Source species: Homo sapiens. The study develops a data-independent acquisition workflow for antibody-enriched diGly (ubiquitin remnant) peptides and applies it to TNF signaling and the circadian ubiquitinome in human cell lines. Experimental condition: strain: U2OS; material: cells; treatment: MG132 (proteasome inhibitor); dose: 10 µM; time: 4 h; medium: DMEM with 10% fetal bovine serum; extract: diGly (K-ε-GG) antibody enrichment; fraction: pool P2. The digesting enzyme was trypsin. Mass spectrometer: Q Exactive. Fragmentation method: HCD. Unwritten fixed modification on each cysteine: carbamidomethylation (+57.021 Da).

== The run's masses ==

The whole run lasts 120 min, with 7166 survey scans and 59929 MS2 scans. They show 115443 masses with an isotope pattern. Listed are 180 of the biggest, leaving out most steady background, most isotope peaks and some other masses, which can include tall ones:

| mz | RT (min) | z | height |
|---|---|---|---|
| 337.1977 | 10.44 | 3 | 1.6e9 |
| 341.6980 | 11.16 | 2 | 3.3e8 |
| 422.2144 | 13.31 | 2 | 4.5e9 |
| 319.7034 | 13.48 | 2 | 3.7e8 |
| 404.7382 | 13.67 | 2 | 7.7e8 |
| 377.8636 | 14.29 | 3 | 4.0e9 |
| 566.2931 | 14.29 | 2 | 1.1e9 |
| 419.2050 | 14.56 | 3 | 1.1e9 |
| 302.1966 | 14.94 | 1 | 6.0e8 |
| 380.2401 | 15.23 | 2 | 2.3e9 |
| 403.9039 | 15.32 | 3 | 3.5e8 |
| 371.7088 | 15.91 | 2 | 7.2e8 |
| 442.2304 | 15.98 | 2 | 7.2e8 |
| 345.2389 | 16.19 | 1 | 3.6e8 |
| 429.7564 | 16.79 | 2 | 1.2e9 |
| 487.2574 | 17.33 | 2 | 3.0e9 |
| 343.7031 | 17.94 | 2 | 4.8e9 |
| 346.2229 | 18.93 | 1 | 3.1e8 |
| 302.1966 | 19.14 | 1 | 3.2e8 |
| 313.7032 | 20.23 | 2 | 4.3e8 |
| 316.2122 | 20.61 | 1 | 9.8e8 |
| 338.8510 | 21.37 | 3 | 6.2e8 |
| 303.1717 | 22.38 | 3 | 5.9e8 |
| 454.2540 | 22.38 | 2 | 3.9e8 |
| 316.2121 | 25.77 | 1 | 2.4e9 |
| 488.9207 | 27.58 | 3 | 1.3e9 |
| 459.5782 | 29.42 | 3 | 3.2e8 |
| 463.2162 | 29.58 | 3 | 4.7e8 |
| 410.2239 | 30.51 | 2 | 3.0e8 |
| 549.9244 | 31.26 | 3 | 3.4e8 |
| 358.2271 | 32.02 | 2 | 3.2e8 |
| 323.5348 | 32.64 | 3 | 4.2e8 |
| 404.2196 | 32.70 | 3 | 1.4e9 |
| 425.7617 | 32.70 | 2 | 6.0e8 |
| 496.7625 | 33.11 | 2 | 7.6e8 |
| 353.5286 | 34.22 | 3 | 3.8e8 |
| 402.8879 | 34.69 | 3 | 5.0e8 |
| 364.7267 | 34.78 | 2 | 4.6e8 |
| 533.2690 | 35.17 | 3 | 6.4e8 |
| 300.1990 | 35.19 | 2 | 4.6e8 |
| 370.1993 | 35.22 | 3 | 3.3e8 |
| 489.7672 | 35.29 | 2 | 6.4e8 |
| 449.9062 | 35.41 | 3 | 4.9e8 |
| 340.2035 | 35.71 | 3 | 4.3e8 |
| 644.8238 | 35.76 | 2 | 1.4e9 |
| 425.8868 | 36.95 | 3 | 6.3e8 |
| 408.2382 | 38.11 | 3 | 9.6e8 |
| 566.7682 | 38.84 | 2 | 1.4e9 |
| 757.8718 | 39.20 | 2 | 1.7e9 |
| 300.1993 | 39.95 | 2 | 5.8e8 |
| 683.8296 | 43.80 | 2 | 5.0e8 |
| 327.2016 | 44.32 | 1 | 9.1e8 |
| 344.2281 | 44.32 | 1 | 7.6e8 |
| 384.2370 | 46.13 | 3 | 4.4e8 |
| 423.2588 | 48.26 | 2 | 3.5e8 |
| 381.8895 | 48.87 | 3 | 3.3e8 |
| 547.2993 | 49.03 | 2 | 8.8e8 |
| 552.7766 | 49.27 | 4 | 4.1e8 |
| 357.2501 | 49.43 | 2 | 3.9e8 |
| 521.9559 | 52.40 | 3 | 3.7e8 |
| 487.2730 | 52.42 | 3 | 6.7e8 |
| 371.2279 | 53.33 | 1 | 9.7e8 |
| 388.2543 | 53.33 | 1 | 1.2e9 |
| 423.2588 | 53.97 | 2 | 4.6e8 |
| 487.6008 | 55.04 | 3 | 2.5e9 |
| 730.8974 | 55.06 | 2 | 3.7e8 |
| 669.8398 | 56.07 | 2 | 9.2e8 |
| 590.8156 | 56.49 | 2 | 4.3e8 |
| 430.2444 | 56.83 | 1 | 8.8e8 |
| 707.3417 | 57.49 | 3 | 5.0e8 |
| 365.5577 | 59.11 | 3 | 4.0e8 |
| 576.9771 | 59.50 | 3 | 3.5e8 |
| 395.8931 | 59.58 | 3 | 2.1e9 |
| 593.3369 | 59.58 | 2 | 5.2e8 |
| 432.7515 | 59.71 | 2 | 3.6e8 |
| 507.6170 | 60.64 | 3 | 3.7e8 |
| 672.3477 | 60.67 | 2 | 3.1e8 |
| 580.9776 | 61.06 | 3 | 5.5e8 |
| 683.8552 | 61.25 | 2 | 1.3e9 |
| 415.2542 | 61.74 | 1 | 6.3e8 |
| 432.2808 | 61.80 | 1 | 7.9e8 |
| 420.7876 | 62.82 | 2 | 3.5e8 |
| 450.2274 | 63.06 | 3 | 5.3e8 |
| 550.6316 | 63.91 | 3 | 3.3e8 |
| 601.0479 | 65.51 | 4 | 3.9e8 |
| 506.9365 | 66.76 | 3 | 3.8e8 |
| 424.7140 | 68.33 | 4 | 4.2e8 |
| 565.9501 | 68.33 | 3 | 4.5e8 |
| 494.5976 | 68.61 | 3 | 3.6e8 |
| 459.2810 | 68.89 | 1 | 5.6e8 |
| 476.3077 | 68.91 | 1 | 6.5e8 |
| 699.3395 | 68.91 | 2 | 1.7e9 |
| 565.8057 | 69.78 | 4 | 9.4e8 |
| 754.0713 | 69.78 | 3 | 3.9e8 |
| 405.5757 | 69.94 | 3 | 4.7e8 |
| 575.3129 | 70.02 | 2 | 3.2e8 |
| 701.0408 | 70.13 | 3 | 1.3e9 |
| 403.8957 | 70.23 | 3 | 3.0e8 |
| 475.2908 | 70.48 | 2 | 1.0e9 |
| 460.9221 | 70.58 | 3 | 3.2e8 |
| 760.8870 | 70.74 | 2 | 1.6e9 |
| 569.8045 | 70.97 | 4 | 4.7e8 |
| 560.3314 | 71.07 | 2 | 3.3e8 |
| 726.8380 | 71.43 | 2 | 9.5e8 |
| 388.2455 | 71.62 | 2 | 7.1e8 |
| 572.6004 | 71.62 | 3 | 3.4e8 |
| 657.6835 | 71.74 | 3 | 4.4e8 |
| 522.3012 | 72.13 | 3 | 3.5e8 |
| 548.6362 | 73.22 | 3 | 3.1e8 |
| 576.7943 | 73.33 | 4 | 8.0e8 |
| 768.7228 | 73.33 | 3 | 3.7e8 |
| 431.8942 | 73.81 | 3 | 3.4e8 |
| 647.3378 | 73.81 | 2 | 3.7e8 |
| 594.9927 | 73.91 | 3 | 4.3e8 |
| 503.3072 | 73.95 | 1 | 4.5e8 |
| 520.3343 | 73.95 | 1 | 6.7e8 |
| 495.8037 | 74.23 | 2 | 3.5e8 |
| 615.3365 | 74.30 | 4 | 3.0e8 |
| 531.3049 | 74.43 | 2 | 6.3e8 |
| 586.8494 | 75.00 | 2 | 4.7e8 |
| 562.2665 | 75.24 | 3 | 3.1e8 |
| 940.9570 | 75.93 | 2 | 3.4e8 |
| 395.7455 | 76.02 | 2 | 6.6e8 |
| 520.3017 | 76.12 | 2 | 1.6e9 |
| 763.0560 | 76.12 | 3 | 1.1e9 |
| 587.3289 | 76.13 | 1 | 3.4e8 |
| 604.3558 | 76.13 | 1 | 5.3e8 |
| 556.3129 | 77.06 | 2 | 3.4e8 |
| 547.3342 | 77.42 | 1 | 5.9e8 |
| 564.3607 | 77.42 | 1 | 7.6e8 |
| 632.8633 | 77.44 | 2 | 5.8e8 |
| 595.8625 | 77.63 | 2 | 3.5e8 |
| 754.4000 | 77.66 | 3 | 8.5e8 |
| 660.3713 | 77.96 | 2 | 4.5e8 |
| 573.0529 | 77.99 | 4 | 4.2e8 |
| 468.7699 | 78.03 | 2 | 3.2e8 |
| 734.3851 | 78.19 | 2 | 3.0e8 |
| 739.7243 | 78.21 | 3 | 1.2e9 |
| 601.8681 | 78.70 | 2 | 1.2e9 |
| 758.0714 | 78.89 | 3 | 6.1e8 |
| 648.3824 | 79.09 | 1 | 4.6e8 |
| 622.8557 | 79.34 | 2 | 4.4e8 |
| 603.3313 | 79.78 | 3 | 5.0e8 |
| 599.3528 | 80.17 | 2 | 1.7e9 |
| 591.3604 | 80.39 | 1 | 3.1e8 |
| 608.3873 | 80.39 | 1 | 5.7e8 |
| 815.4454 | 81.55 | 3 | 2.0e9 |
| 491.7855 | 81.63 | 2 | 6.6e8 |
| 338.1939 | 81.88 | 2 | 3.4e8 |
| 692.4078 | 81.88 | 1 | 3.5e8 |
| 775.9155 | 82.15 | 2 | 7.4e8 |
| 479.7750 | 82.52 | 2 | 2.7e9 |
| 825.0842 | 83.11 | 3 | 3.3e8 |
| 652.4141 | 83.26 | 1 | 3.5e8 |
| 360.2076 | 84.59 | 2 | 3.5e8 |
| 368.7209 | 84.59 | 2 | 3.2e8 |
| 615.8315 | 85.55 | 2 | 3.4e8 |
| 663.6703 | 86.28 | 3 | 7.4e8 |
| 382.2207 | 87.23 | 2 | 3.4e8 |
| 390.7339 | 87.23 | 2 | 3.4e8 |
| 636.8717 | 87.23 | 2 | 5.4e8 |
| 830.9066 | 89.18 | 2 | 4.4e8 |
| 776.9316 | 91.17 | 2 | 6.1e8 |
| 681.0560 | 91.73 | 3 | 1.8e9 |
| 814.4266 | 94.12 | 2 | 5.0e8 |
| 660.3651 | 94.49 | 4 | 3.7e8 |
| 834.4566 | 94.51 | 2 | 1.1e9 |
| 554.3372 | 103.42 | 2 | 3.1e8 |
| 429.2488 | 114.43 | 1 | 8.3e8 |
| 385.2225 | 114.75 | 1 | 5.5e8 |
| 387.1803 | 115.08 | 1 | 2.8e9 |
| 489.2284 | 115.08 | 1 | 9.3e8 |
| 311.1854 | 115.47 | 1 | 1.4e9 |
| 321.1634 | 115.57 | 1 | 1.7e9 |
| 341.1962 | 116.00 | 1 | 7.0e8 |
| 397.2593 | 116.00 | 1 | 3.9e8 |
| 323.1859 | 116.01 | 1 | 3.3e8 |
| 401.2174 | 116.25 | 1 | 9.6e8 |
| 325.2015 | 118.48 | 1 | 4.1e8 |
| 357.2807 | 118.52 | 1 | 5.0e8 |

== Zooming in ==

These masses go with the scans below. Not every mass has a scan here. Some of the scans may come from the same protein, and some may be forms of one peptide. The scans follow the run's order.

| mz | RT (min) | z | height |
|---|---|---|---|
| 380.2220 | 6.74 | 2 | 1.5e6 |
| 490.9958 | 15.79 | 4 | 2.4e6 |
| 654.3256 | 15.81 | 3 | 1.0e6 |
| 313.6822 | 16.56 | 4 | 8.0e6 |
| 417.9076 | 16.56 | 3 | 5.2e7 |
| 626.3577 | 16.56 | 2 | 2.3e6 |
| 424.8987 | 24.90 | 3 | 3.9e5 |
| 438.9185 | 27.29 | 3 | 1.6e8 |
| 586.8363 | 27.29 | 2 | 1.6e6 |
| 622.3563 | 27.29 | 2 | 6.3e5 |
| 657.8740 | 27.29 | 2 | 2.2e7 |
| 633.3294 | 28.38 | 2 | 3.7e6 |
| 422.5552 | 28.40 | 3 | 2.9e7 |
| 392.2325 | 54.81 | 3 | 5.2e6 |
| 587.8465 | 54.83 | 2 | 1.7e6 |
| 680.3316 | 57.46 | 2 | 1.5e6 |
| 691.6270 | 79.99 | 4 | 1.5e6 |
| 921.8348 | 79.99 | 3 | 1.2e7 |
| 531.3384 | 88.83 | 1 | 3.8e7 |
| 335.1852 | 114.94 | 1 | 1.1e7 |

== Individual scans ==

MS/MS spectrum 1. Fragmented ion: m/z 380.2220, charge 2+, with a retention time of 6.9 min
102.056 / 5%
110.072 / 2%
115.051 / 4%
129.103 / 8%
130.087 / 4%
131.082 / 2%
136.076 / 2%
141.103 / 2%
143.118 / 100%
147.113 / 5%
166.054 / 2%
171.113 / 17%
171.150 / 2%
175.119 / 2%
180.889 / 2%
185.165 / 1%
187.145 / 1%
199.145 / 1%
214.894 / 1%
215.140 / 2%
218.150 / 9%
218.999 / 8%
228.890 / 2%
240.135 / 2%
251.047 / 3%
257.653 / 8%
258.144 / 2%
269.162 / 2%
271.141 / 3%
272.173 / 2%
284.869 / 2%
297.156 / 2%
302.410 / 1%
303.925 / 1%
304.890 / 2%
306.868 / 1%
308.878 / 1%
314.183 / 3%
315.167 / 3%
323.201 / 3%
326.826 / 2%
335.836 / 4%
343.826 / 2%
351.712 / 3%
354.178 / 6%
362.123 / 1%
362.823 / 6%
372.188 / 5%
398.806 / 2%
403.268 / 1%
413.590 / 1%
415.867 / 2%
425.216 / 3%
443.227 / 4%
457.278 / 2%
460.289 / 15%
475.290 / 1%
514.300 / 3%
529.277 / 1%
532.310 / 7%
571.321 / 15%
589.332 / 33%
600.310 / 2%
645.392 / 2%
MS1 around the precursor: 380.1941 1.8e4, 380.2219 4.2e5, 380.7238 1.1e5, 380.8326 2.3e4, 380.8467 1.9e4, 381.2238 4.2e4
Putative IDs: none found

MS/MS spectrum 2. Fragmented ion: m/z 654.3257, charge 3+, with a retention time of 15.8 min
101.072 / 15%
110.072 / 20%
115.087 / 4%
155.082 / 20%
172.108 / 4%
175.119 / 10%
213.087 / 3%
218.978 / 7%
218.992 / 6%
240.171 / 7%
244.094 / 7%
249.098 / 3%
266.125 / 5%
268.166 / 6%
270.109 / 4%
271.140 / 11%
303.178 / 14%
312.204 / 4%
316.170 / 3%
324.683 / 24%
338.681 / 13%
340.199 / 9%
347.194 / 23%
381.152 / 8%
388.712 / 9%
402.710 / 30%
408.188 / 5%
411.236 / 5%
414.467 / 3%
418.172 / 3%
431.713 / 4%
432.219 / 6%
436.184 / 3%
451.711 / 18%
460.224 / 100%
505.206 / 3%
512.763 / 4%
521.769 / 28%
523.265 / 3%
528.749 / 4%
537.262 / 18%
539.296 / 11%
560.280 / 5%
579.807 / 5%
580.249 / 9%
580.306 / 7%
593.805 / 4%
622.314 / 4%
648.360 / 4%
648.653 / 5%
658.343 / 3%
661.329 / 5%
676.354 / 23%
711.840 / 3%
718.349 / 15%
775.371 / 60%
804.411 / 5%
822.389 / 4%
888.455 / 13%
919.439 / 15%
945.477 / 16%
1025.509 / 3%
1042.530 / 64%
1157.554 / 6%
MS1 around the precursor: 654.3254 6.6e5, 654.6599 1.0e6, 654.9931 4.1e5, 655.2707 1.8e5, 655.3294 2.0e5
Putative IDs: {"PK(gg)AQHQDPGLGGTQEGAR": "very high"}
From: DnaJ homolog subfamily B member 2 (DNAJB2, P25686)
Assigned peaks: imm Q at 101.072, imm H at 110.072, internal PG at 155.082, y_1 at 175.119, internal DP at 213.087, internal QD at 244.094, internal QH at 266.125, internal PGL at 268.166, internal DPG at 270.109, y_3 at 303.178, a_2 at 312.204, b_5(2+) at 338.681, b_2 at 340.199, internal HQD at 381.152, b_6(2+) at 402.710, b_3 at 411.236, y_4 at 432.219, b_7-NH3(2+) at 451.711, b_7(2+) at 460.224, y_11-H2O(2+) at 512.763, y_11(2+) at 521.769, b_9-NH3(2+) at 528.749, b_9(2+) at 537.262, b_4 at 539.296, y_5 at 560.280, b_10(2+) at 593.805, b_11(2+) at 622.314, a_5 at 648.360, precursor-NH3(3+) at 648.653, b_5-H2O at 658.343, y_6 at 661.329, b_5 at 676.354, y_14(2+) at 711.840, y_7 at 718.349, y_8 at 775.371, b_6 at 804.411, y_9 at 888.455, b_7 at 919.439, y_10 at 945.477, y_11-NH3 at 1025.509, y_11 at 1042.530, y_12 at 1157.554

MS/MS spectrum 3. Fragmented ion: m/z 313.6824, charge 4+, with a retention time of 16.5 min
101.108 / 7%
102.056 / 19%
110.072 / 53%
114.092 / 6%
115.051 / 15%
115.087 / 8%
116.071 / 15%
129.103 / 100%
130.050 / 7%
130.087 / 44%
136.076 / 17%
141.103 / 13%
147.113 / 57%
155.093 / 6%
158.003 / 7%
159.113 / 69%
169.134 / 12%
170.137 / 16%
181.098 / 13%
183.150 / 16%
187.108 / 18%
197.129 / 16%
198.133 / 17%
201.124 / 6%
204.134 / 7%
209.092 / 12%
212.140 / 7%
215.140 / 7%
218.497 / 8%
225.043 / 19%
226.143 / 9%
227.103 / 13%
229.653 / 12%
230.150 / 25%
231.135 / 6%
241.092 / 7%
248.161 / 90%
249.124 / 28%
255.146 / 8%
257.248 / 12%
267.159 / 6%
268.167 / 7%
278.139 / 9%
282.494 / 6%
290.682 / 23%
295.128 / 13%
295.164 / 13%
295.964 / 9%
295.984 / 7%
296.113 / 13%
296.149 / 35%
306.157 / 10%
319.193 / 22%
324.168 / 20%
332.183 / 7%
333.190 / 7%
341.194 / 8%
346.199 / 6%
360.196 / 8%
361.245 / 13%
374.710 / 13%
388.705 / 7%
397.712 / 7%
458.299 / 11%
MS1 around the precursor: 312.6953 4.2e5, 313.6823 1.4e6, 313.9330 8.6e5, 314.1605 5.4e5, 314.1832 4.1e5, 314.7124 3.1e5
Putative IDs: {"SVHK(gg)VEPITK": "very high"}
From: Proteasome subunit alpha type-2 (PSMA2, P25787)
Assigned peaks: imm K at 101.108, imm E at 102.056, imm H at 110.072, y_2-NH3(2+) at 116.071, y_1-H2O at 129.103, y_1-NH3 at 130.087, y_1 at 147.113, a_2 at 159.113, b_2 at 187.108, internal IT-H2O at 197.129, internal EP-H2O at 209.092, internal IT at 215.140, internal EP at 227.103, y_4(2+) at 229.653, y_2-H2O at 230.150, y_2-NH3 at 231.135, y_2 at 248.161, y_8(4+) at 267.159, b_3-H2O at 306.157, b_3 at 324.168, b_5(2+) at 333.190, y_3 at 361.245, b_6-H2O(2+) at 388.705, b_6(2+) at 397.712, y_4 at 458.299

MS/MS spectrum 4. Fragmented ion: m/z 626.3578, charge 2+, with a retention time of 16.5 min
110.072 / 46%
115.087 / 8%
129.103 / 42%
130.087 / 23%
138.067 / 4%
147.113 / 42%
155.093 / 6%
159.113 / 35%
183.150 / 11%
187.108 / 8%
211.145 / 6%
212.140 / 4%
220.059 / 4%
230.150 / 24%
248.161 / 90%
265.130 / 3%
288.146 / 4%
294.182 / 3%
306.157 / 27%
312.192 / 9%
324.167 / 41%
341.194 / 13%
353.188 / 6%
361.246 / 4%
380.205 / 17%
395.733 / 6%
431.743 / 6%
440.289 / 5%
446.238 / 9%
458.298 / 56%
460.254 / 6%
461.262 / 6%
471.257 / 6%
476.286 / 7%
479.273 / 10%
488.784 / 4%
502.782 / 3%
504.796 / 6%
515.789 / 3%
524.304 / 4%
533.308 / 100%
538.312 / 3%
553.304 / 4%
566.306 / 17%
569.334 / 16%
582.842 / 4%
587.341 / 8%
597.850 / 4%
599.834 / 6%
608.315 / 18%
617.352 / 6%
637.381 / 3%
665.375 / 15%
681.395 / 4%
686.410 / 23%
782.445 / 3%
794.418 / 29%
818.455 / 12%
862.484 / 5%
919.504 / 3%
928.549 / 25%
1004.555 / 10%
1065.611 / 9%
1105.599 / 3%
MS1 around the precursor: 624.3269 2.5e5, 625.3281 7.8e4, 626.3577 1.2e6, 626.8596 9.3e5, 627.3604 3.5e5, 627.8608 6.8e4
The same neutral mass as scan 3, at another charge and at about the same time. Shared peaks include scan 3's b_2, b_3, y_1, y_2, y_3 and y_4.
Putative IDs: {"SVHK(gg)VEPITK": "very high"}
From: Proteasome subunit alpha type-2 (PSMA2, P25787)
Assigned peaks: imm H at 110.072, y_1-H2O at 129.103, y_1-NH3 at 130.087, y_1 at 147.113, a_2 at 159.113, internal PI-CO at 183.150, b_2 at 187.108, internal PI at 211.145, y_2-H2O at 230.150, y_2 at 248.161, internal PIT-H2O at 294.182, b_3-H2O at 306.157, internal PIT at 312.192, b_3 at 324.167, y_3 at 361.246, internal HK(gg) at 380.205, y_4-H2O at 440.289, b_7(2+) at 446.238, y_4 at 458.298, internal K(gg)VE at 471.257, internal VHK(gg) at 479.273, b_8(2+) at 502.782, y_8-H2O(2+) at 524.304, y_8(2+) at 533.308, a_4 at 538.312, b_9(2+) at 553.304, b_4 at 566.306, y_5-H2O at 569.334, y_9(2+) at 582.842, y_5 at 587.341, internal HK(gg)VE at 608.315, precursor-H2O(2+) at 617.352, a_5 at 637.381, b_5 at 665.375, y_6 at 686.410, b_6 at 794.418, y_7 at 928.549, b_8 at 1004.555, y_8 at 1065.611, b_9 at 1105.599

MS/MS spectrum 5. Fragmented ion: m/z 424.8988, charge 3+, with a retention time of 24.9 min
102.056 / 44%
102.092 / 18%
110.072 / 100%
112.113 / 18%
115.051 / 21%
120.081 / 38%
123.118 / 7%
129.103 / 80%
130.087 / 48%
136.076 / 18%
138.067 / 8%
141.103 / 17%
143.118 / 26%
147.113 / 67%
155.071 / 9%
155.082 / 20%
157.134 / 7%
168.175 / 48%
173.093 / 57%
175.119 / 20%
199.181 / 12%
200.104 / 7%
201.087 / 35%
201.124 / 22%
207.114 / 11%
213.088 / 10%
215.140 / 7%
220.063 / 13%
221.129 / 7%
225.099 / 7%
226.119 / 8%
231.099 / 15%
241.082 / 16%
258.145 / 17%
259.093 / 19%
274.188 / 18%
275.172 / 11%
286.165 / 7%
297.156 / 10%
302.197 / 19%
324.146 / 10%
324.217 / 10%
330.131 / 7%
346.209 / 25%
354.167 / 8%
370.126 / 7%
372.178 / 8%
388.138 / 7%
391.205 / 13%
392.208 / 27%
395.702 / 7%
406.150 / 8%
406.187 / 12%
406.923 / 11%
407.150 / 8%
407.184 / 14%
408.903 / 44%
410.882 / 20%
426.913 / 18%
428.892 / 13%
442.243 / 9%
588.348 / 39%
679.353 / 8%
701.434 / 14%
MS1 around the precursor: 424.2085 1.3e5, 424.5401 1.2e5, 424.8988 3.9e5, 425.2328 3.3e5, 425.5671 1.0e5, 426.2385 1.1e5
Putative IDs: {"AEEELIK(gg)AQK": "very high"}
From: Myc box-dependent-interacting protein 1 (BIN1, O00499)
Assigned peaks: imm E at 102.056, y_1-H2O at 129.103, y_1-NH3 at 130.087, y_1 at 147.113, a_2 at 173.093, b_2 at 201.087, y_2-NH3 at 258.145, y_2 at 275.172, y_4-NH3(2+) at 286.165, b_3 at 330.131, y_3 at 346.209, internal EEL-H2O at 354.167, internal EEE-H2O at 370.126, internal EEL at 372.178, internal EEE at 388.138, internal K(gg)AQ at 442.243, y_4 at 588.348, y_5 at 701.434

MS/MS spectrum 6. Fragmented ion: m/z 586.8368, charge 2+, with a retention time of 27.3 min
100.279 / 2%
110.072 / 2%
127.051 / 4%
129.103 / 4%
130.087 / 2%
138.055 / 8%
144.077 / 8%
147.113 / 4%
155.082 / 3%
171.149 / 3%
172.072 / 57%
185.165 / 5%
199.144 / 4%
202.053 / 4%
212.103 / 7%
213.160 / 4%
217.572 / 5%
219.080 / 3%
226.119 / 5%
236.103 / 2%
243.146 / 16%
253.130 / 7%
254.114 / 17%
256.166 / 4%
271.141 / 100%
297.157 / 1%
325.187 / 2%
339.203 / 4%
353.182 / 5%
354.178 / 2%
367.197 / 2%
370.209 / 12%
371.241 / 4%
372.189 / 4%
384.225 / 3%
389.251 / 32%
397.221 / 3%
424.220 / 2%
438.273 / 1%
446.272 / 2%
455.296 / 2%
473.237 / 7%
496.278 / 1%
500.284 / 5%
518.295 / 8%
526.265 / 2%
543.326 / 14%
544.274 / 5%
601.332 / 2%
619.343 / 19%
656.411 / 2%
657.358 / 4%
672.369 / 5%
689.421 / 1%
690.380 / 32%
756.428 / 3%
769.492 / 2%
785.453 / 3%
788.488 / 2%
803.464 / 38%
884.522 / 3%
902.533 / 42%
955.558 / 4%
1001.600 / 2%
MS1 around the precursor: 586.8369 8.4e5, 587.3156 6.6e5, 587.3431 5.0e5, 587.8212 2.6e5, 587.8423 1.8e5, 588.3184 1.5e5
Putative IDs: {"NGVVLATEK(gg)K": "very high"}
From: Proteasome subunit alpha type-2 (PSMA2, P25787)
Assigned peaks: y_1-H2O at 129.103, y_1-NH3 at 130.087, a_2 at 144.077, y_1 at 147.113, internal VV-CO at 171.149, b_2 at 172.072, internal VL-CO at 185.165, internal VV at 199.144, internal VL at 213.160, a_3 at 243.146, b_3-H2O at 253.130, b_3-NH3 at 254.114, internal GVV at 256.166, b_3 at 271.141, b_4-NH3 at 353.182, internal EK(gg)-H2O at 354.178, b_4 at 370.209, y_2-H2O at 371.241, internal EK(gg) at 372.189, y_2 at 389.251, internal TEK(gg) at 473.237, y_3-H2O at 500.284, y_3 at 518.295, internal ATEK(gg) at 544.274, y_4-H2O at 601.332, y_4 at 619.343, y_5-H2O at 672.369, y_5 at 690.380, y_6-H2O at 785.453, y_6 at 803.464, y_7-H2O at 884.522, y_7 at 902.533, y_8 at 1001.600

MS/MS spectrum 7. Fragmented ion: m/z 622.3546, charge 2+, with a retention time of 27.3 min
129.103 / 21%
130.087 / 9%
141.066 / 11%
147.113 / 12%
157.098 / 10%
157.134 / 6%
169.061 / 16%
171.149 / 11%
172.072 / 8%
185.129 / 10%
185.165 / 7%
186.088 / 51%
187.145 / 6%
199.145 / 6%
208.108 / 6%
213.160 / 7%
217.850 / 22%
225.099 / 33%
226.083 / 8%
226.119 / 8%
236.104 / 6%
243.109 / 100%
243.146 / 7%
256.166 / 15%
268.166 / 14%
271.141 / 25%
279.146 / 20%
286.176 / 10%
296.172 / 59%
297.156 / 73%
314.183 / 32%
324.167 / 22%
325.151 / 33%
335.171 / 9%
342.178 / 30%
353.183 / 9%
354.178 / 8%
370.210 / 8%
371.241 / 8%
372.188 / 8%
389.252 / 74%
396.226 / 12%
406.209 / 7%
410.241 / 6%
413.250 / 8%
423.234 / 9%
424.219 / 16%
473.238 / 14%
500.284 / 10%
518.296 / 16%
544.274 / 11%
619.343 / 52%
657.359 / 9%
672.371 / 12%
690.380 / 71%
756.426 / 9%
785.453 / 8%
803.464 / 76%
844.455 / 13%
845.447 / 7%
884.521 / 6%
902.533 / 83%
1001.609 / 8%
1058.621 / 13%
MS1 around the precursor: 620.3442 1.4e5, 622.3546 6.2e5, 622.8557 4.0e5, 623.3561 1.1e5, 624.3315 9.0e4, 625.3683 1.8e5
Against scan 6, this peptide measures about 71.04 Da heavier. The two peak together, so the shorter may have broken off the longer in the ion source. The peaks in common include that scan's y_1, y_2, y_3, y_4, y_5, y_6, y_7 and y_8. Moved by the same mass: scan 6's b_2 to 243.109 (b_3 here), b_3 to 342.178 (b_4 here).
Putative IDs: {"ANGVVLATEK(gg)K": "very high"}
From: Proteasome subunit alpha type-2 (PSMA2, P25787)
Assigned peaks: y_1-H2O at 129.103, y_1-NH3 at 130.087, y_1 at 147.113, internal GV at 157.098, internal LA-CO at 157.134, b_2-NH3 at 169.061, internal VV-CO at 171.149, internal NG at 172.072, internal LA at 185.129, internal VL-CO at 185.165, b_2 at 186.088, internal VV at 199.145, internal VL at 213.160, b_3-H2O at 225.099, b_3-NH3 at 226.083, b_3 at 243.109, internal GVV at 256.166, internal LAT-H2O at 268.166, internal NGV at 271.141, internal LAT at 286.176, a_4 at 314.183, b_4-H2O at 324.167, b_4-NH3 at 325.151, b_4 at 342.178, internal EK(gg)-H2O at 354.178, internal NGVV at 370.210, y_2-H2O at 371.241, internal EK(gg) at 372.188, y_2 at 389.252, b_5-H2O at 423.234, b_5-NH3 at 424.219, internal TEK(gg) at 473.238, y_3-H2O at 500.284, y_3 at 518.296, internal ATEK(gg) at 544.274, y_4 at 619.343, y_5-H2O at 672.371, y_5 at 690.380, y_6-H2O at 785.453, y_6 at 803.464, y_7-H2O at 884.521, y_7 at 902.533, y_8 at 1001.609, y_9 at 1058.621

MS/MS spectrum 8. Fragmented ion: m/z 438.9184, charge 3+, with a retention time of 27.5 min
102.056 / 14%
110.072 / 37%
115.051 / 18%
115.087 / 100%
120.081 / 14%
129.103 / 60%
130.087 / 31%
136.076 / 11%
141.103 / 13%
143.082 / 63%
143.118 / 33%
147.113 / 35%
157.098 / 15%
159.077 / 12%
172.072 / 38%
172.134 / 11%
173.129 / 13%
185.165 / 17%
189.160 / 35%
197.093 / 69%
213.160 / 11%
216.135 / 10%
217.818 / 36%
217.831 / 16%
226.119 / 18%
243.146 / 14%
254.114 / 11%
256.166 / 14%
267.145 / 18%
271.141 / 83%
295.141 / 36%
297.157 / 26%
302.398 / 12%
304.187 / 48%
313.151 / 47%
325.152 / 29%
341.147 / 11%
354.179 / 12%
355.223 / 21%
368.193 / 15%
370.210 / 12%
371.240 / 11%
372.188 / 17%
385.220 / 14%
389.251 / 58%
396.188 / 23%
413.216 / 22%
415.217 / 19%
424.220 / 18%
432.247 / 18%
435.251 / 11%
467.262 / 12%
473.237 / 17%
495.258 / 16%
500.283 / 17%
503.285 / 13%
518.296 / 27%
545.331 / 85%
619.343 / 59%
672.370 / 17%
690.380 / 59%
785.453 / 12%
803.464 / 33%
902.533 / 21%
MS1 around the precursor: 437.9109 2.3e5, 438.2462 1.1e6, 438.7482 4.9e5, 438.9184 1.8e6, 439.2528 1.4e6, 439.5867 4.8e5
Against scan 7, this peptide measures about 71.04 Da heavier. The two peak together, so the shorter may have broken off the longer in the ion source. Recurring here: scan 7's y_1, y_2, y_3, y_4, y_5, y_6 and y_7. Moved by the same mass: that scan's b_4 to 413.216 (b_5 here).
Putative IDs: {"AANGVVLATEK(gg)K": "very high"}
From: Proteasome subunit alpha type-2 (PSMA2, P25787)
Assigned peaks: imm E at 102.056, a_2 at 115.087, y_1-H2O at 129.103, y_1-NH3 at 130.087, b_2 at 143.082, y_1 at 147.113, internal GVV at 256.166, internal NGV at 271.141, internal NGVV at 370.210, y_2-H2O at 371.240, a_5 at 385.220, y_2 at 389.251, b_5-NH3 at 396.188, b_5 at 413.216, internal LATE at 415.217, internal TEK(gg) at 473.237, b_6-NH3 at 495.258, y_3-H2O at 500.283, y_3 at 518.296, y_4 at 619.343, y_5-H2O at 672.370, y_5 at 690.380, y_6-H2O at 785.453, y_6 at 803.464, y_7 at 902.533

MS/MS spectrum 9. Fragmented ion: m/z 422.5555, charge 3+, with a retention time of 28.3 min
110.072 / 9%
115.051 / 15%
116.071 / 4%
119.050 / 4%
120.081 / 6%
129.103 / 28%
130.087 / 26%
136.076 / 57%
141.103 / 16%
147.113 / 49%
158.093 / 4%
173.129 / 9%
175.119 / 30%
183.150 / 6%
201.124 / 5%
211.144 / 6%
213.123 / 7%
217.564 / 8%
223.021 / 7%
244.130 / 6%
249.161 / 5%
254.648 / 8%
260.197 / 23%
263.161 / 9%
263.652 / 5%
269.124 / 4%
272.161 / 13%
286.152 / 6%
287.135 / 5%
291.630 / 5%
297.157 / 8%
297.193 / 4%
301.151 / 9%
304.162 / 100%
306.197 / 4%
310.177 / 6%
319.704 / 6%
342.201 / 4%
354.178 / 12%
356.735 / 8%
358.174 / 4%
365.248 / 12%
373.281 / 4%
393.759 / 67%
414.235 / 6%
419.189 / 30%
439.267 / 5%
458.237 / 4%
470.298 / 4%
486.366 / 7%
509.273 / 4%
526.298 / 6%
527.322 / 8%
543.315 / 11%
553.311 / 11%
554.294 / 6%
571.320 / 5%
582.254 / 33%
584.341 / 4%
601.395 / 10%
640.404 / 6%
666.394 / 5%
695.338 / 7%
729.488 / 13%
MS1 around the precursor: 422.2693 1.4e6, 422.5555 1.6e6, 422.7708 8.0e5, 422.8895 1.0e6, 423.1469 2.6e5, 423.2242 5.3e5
Putative IDs: {"QK(gg)SILYDER": "very high"}
From: Proteasome subunit alpha type-2 (PSMA2, P25787)
Assigned peaks: imm Y at 136.076, y_1-NH3 at 158.093, y_1 at 175.119, y_2-H2O at 286.152, y_2-NH3 at 287.135, y_4(2+) at 291.630, y_2 at 304.162, b_2-NH3 at 354.178, y_3 at 419.189, b_3 at 458.237, b_4-H2O at 553.311, b_4-NH3 at 554.294, b_4 at 571.320, y_4 at 582.254, b_5-H2O at 666.394, y_5 at 695.338

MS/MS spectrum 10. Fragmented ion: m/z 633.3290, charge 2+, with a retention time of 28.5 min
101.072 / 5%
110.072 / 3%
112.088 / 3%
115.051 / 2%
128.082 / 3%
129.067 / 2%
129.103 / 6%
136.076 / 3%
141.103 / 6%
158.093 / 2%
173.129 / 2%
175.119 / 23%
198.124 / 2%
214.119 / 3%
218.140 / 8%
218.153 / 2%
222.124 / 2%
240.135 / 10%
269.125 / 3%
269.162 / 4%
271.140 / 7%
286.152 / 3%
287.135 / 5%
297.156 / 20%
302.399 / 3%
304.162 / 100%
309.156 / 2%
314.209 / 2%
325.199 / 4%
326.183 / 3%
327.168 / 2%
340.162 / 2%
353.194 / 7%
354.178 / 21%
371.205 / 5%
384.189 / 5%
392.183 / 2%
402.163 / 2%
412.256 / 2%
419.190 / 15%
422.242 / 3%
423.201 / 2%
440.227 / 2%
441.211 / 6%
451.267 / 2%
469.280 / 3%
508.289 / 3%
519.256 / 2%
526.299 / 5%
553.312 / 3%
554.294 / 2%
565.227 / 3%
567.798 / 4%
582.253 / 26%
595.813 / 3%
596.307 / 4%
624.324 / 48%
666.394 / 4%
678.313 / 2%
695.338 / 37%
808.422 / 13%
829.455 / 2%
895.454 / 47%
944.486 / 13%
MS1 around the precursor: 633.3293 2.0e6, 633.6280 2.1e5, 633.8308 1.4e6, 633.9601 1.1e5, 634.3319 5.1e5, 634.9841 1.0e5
The same neutral mass as scan 9, at another charge and at about the same time. Shared peaks include scan 9's y_1, y_2, y_3, y_4 and y_5.
Putative IDs: {"QK(gg)SILYDER": "very high"}
From: Proteasome subunit alpha type-2 (PSMA2, P25787)
Assigned peaks: a_1 at 101.072, imm R-NH3 at 112.088, imm Y at 136.076, y_1-NH3 at 158.093, y_1 at 175.119, y_2-H2O at 286.152, y_2-NH3 at 287.135, y_2 at 304.162, internal SIL at 314.209, b_2-H2O at 353.194, b_2-NH3 at 354.178, b_2 at 371.205, internal LYD at 392.183, y_3-NH3 at 402.163, y_3 at 419.190, b_3-H2O at 440.227, b_3-NH3 at 441.211, b_4-H2O at 553.312, b_4-NH3 at 554.294, y_4-NH3 at 565.227, y_4 at 582.253, precursor-H2O(2+) at 624.324, b_5-H2O at 666.394, y_5-NH3 at 678.313, y_5 at 695.338, y_6 at 808.422, b_6-H2O at 829.455, y_7 at 895.454, b_7-H2O at 944.486

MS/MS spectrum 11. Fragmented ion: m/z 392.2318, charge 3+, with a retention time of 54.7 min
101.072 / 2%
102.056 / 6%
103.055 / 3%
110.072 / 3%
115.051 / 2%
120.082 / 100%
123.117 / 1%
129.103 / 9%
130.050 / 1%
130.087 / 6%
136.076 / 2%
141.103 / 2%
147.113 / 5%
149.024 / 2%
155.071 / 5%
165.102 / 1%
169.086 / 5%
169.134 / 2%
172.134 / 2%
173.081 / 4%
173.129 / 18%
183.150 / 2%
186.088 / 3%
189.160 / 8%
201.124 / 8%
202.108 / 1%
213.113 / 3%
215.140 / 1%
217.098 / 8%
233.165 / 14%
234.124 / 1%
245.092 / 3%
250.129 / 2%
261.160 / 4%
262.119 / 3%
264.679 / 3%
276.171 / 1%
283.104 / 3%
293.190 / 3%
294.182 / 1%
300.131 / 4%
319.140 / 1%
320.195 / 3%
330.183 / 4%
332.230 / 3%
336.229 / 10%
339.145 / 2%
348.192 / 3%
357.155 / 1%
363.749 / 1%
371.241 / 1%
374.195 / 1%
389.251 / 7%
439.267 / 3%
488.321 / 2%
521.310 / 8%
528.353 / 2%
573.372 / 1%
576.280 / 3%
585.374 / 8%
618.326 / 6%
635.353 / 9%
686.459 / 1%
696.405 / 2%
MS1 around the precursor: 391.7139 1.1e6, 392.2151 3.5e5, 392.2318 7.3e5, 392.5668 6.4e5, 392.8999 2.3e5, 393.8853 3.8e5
Putative IDs: {"FLSLEPVK(gg)K": "very high"}
From: G1/S-specific cyclin-D1 (CCND1, P24385)
Assigned peaks: imm E at 102.056, imm F at 120.082, y_1-H2O at 129.103, y_1-NH3 at 130.087, y_1 at 147.113, internal LS-CO at 173.129, internal LS at 201.124, a_2 at 233.165, b_2 at 261.160, y_4(2+) at 293.190, a_3 at 320.195, b_3-H2O at 330.183, b_3 at 348.192, y_2-H2O at 371.241, y_2 at 389.251, internal PVK(gg) at 439.267, y_3 at 488.321, y_4 at 585.374, y_5-H2O at 696.405

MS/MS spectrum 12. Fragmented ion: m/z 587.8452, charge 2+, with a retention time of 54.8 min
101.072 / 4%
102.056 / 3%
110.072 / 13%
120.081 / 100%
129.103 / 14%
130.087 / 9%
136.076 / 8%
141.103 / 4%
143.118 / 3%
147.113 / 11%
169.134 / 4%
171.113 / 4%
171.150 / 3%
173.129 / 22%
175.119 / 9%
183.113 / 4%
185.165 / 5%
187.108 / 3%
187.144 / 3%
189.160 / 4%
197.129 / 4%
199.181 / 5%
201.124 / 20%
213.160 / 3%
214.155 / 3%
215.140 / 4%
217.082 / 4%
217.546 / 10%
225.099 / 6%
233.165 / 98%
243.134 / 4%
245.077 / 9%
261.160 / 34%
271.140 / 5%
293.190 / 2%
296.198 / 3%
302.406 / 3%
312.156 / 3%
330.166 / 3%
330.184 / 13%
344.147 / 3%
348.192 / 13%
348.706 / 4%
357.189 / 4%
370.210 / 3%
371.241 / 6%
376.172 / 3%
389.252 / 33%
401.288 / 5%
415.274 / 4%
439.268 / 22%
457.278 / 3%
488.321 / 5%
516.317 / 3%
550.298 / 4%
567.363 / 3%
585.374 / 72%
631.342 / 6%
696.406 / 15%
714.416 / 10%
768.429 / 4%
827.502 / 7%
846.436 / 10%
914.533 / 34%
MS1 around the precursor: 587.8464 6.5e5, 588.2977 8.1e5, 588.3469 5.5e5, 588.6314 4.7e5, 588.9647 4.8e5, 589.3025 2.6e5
Same neutral mass as scan 11, at another charge and at about the same time. The peaks in common include scan 11's b_2, b_3, y_1, y_2, y_3, y_4 and y_4(2+).
Putative IDs: {"FLSLEPVK(gg)K": "very high"}
From: G1/S-specific cyclin-D1 (CCND1, P24385)
Assigned peaks: imm E at 102.056, imm F at 120.081, y_1-H2O at 129.103, y_1-NH3 at 130.087, y_1 at 147.113, internal PV-CO at 169.134, internal LS-CO at 173.129, internal LS-H2O at 183.113, internal PV at 197.129, internal LS at 201.124, internal LE-CO at 215.140, a_2 at 233.165, internal LE at 243.134, b_2 at 261.160, y_4(2+) at 293.190, internal SLE-H2O at 312.156, internal SLE at 330.166, b_3-H2O at 330.184, b_3 at 348.192, y_5-H2O(2+) at 348.706, y_2-H2O at 371.241, y_2 at 389.252, internal PVK(gg) at 439.268, y_3 at 488.321, y_4-H2O at 567.363, y_4 at 585.374, y_5-H2O at 696.406, y_5 at 714.416, b_7-H2O at 768.429, y_6 at 827.502, y_7 at 914.533

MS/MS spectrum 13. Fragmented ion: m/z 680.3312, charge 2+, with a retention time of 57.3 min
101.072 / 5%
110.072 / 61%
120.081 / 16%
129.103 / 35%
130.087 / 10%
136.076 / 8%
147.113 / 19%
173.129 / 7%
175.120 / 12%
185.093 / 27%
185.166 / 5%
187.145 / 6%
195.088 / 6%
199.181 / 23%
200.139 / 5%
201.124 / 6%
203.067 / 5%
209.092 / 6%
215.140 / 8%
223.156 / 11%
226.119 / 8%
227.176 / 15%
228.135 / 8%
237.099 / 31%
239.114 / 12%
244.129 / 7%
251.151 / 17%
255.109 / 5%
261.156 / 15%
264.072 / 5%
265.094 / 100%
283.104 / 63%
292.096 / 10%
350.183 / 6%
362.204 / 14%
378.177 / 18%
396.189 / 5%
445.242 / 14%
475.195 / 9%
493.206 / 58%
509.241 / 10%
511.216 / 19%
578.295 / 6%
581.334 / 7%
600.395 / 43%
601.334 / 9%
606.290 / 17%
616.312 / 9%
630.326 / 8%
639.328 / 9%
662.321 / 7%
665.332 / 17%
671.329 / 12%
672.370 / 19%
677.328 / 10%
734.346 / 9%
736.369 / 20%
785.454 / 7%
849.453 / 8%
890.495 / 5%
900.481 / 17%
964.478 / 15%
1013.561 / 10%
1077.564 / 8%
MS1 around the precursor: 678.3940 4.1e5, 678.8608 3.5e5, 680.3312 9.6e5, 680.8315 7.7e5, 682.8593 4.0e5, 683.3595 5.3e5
Putative IDs: not identified

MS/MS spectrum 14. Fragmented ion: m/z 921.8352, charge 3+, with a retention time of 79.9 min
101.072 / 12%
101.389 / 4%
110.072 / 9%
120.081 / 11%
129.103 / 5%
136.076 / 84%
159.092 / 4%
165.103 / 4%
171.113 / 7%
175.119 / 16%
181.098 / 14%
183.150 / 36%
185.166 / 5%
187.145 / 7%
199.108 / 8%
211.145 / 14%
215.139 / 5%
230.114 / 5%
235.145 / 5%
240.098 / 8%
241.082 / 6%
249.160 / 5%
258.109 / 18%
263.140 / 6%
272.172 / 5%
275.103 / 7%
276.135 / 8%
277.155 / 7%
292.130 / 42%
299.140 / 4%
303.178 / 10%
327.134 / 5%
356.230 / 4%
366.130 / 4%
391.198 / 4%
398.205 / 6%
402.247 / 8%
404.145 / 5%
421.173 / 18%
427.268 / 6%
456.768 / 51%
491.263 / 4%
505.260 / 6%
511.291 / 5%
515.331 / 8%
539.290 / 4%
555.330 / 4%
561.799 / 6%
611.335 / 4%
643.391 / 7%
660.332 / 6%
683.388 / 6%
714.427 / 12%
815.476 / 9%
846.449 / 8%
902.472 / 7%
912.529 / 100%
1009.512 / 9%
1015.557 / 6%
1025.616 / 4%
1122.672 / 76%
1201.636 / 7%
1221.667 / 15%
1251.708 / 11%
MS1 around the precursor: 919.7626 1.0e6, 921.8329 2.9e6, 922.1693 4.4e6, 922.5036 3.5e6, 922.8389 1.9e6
Putative IDs: {"K(gg)LAQQYYLVYQEPIPTAQLVQR": "very high"}
From: Proteasome subunit alpha type-2 (PSMA2, P25787)
Assigned peaks: imm Q at 101.072, imm Y at 136.076, internal PT-CO at 171.113, y_1 at 175.119, internal PT-H2O at 181.098, internal PI-CO at 183.150, internal PT at 199.108, internal PI at 211.145, internal QE-CO at 230.114, internal VY-CO at 235.145, internal QE-H2O at 240.098, internal YL-CO at 249.160, internal QE at 258.109, internal VY at 263.140, internal YL at 277.155, internal QY at 292.130, internal YY-CO at 299.140, y_2 at 303.178, internal YY at 327.134, b_2 at 356.230, internal VYQ at 391.198, internal PTAQ at 398.205, y_3 at 402.247, internal YQE at 421.173, b_3 at 427.268, y_8(2+) at 456.768, b_7(2+) at 505.260, internal PTAQL at 511.291, y_4 at 515.331, internal YYLV at 539.290, b_4 at 555.330, b_8(2+) at 561.799, b_9(2+) at 611.335, y_5 at 643.391, b_5 at 683.388, y_6 at 714.427, y_7 at 815.476, b_6 at 846.449, y_8 at 912.529, b_7 at 1009.512, y_9 at 1025.616, y_10 at 1122.672, b_9 at 1221.667, y_11 at 1251.708

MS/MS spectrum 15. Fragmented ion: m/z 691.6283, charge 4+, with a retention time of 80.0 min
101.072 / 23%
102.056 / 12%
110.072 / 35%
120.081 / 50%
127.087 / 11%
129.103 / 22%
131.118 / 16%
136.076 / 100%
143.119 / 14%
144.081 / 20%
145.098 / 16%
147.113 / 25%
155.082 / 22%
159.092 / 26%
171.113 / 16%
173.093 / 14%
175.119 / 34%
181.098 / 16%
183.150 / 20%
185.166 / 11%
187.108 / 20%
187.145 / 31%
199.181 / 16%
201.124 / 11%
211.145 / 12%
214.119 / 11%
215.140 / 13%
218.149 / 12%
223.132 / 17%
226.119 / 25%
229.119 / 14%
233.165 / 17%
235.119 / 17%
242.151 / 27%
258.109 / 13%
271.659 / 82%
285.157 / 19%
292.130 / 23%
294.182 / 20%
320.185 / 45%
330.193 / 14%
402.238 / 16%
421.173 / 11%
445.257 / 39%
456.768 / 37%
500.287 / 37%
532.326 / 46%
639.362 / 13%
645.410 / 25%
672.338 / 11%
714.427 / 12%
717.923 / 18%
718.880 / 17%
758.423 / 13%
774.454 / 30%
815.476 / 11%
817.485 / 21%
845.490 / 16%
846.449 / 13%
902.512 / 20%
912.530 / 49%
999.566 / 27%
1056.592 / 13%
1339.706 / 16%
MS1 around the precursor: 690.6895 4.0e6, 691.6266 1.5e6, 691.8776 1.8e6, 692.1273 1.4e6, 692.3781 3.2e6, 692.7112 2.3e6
Same neutral mass as scan 14, at another charge and at about the same time. Shared peaks include that scan's b_6, y_1, y_6, y_7, y_8 and y_8(2+).
Putative IDs: {"K(gg)LAQQYYLVYQEPIPTAQLVQR": "low"}
From: Proteasome subunit alpha type-2 (PSMA2, P25787), if the peptide is right
Assigned peaks: imm Q at 101.072, imm E at 102.056, imm Y at 136.076, y_1 at 175.119, y_8(2+) at 456.768, y_6 at 714.427, y_7 at 815.476, b_6 at 846.449, y_8 at 912.530

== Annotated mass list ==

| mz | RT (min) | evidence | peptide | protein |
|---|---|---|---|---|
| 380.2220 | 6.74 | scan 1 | unknown | - |
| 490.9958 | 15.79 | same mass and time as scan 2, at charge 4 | PK(gg)AQHQDPGLGGTQEGAR | DNAJB2 |
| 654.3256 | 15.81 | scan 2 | PK(gg)AQHQDPGLGGTQEGAR | DNAJB2 |
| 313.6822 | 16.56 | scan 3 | SVHK(gg)VEPITK | PSMA2 |
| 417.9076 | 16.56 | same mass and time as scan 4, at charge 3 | SVHK(gg)VEPITK | PSMA2 |
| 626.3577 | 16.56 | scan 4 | SVHK(gg)VEPITK | PSMA2 |
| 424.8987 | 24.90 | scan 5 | AEEELIK(gg)AQK | BIN1 |
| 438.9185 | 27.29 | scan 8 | AANGVVLATEK(gg)K | PSMA2 |
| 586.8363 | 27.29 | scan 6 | NGVVLATEK(gg)K | PSMA2 |
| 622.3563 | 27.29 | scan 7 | ANGVVLATEK(gg)K | PSMA2 |
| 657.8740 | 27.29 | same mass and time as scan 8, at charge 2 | AANGVVLATEK(gg)K | PSMA2 |
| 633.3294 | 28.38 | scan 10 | QK(gg)SILYDER | PSMA2 |
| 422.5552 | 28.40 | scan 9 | QK(gg)SILYDER | PSMA2 |
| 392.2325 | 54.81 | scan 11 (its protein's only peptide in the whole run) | FLSLEPVK(gg)K | CCND1 (rests on one peptide) |
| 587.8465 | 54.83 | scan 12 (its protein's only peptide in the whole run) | FLSLEPVK(gg)K | CCND1 (rests on one peptide) |
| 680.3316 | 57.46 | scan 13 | unknown | - |
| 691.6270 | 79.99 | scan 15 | K(gg)LAQQYYLVYQEPIPTAQLVQR (uncertain) | PSMA2, if the peptide is right |
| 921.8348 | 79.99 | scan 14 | K(gg)LAQQYYLVYQEPIPTAQLVQR | PSMA2 |
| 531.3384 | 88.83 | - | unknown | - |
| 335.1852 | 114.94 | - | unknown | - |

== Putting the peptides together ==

- Scans 3, 4, 6, 7, 8, 9, 10 and 14: 6 peptides of Proteasome subunit alpha type-2 (PSMA2, P25787). These scans cover residues 40-70 and 92-113 of its 234 residues. Scan 15 may belong here too.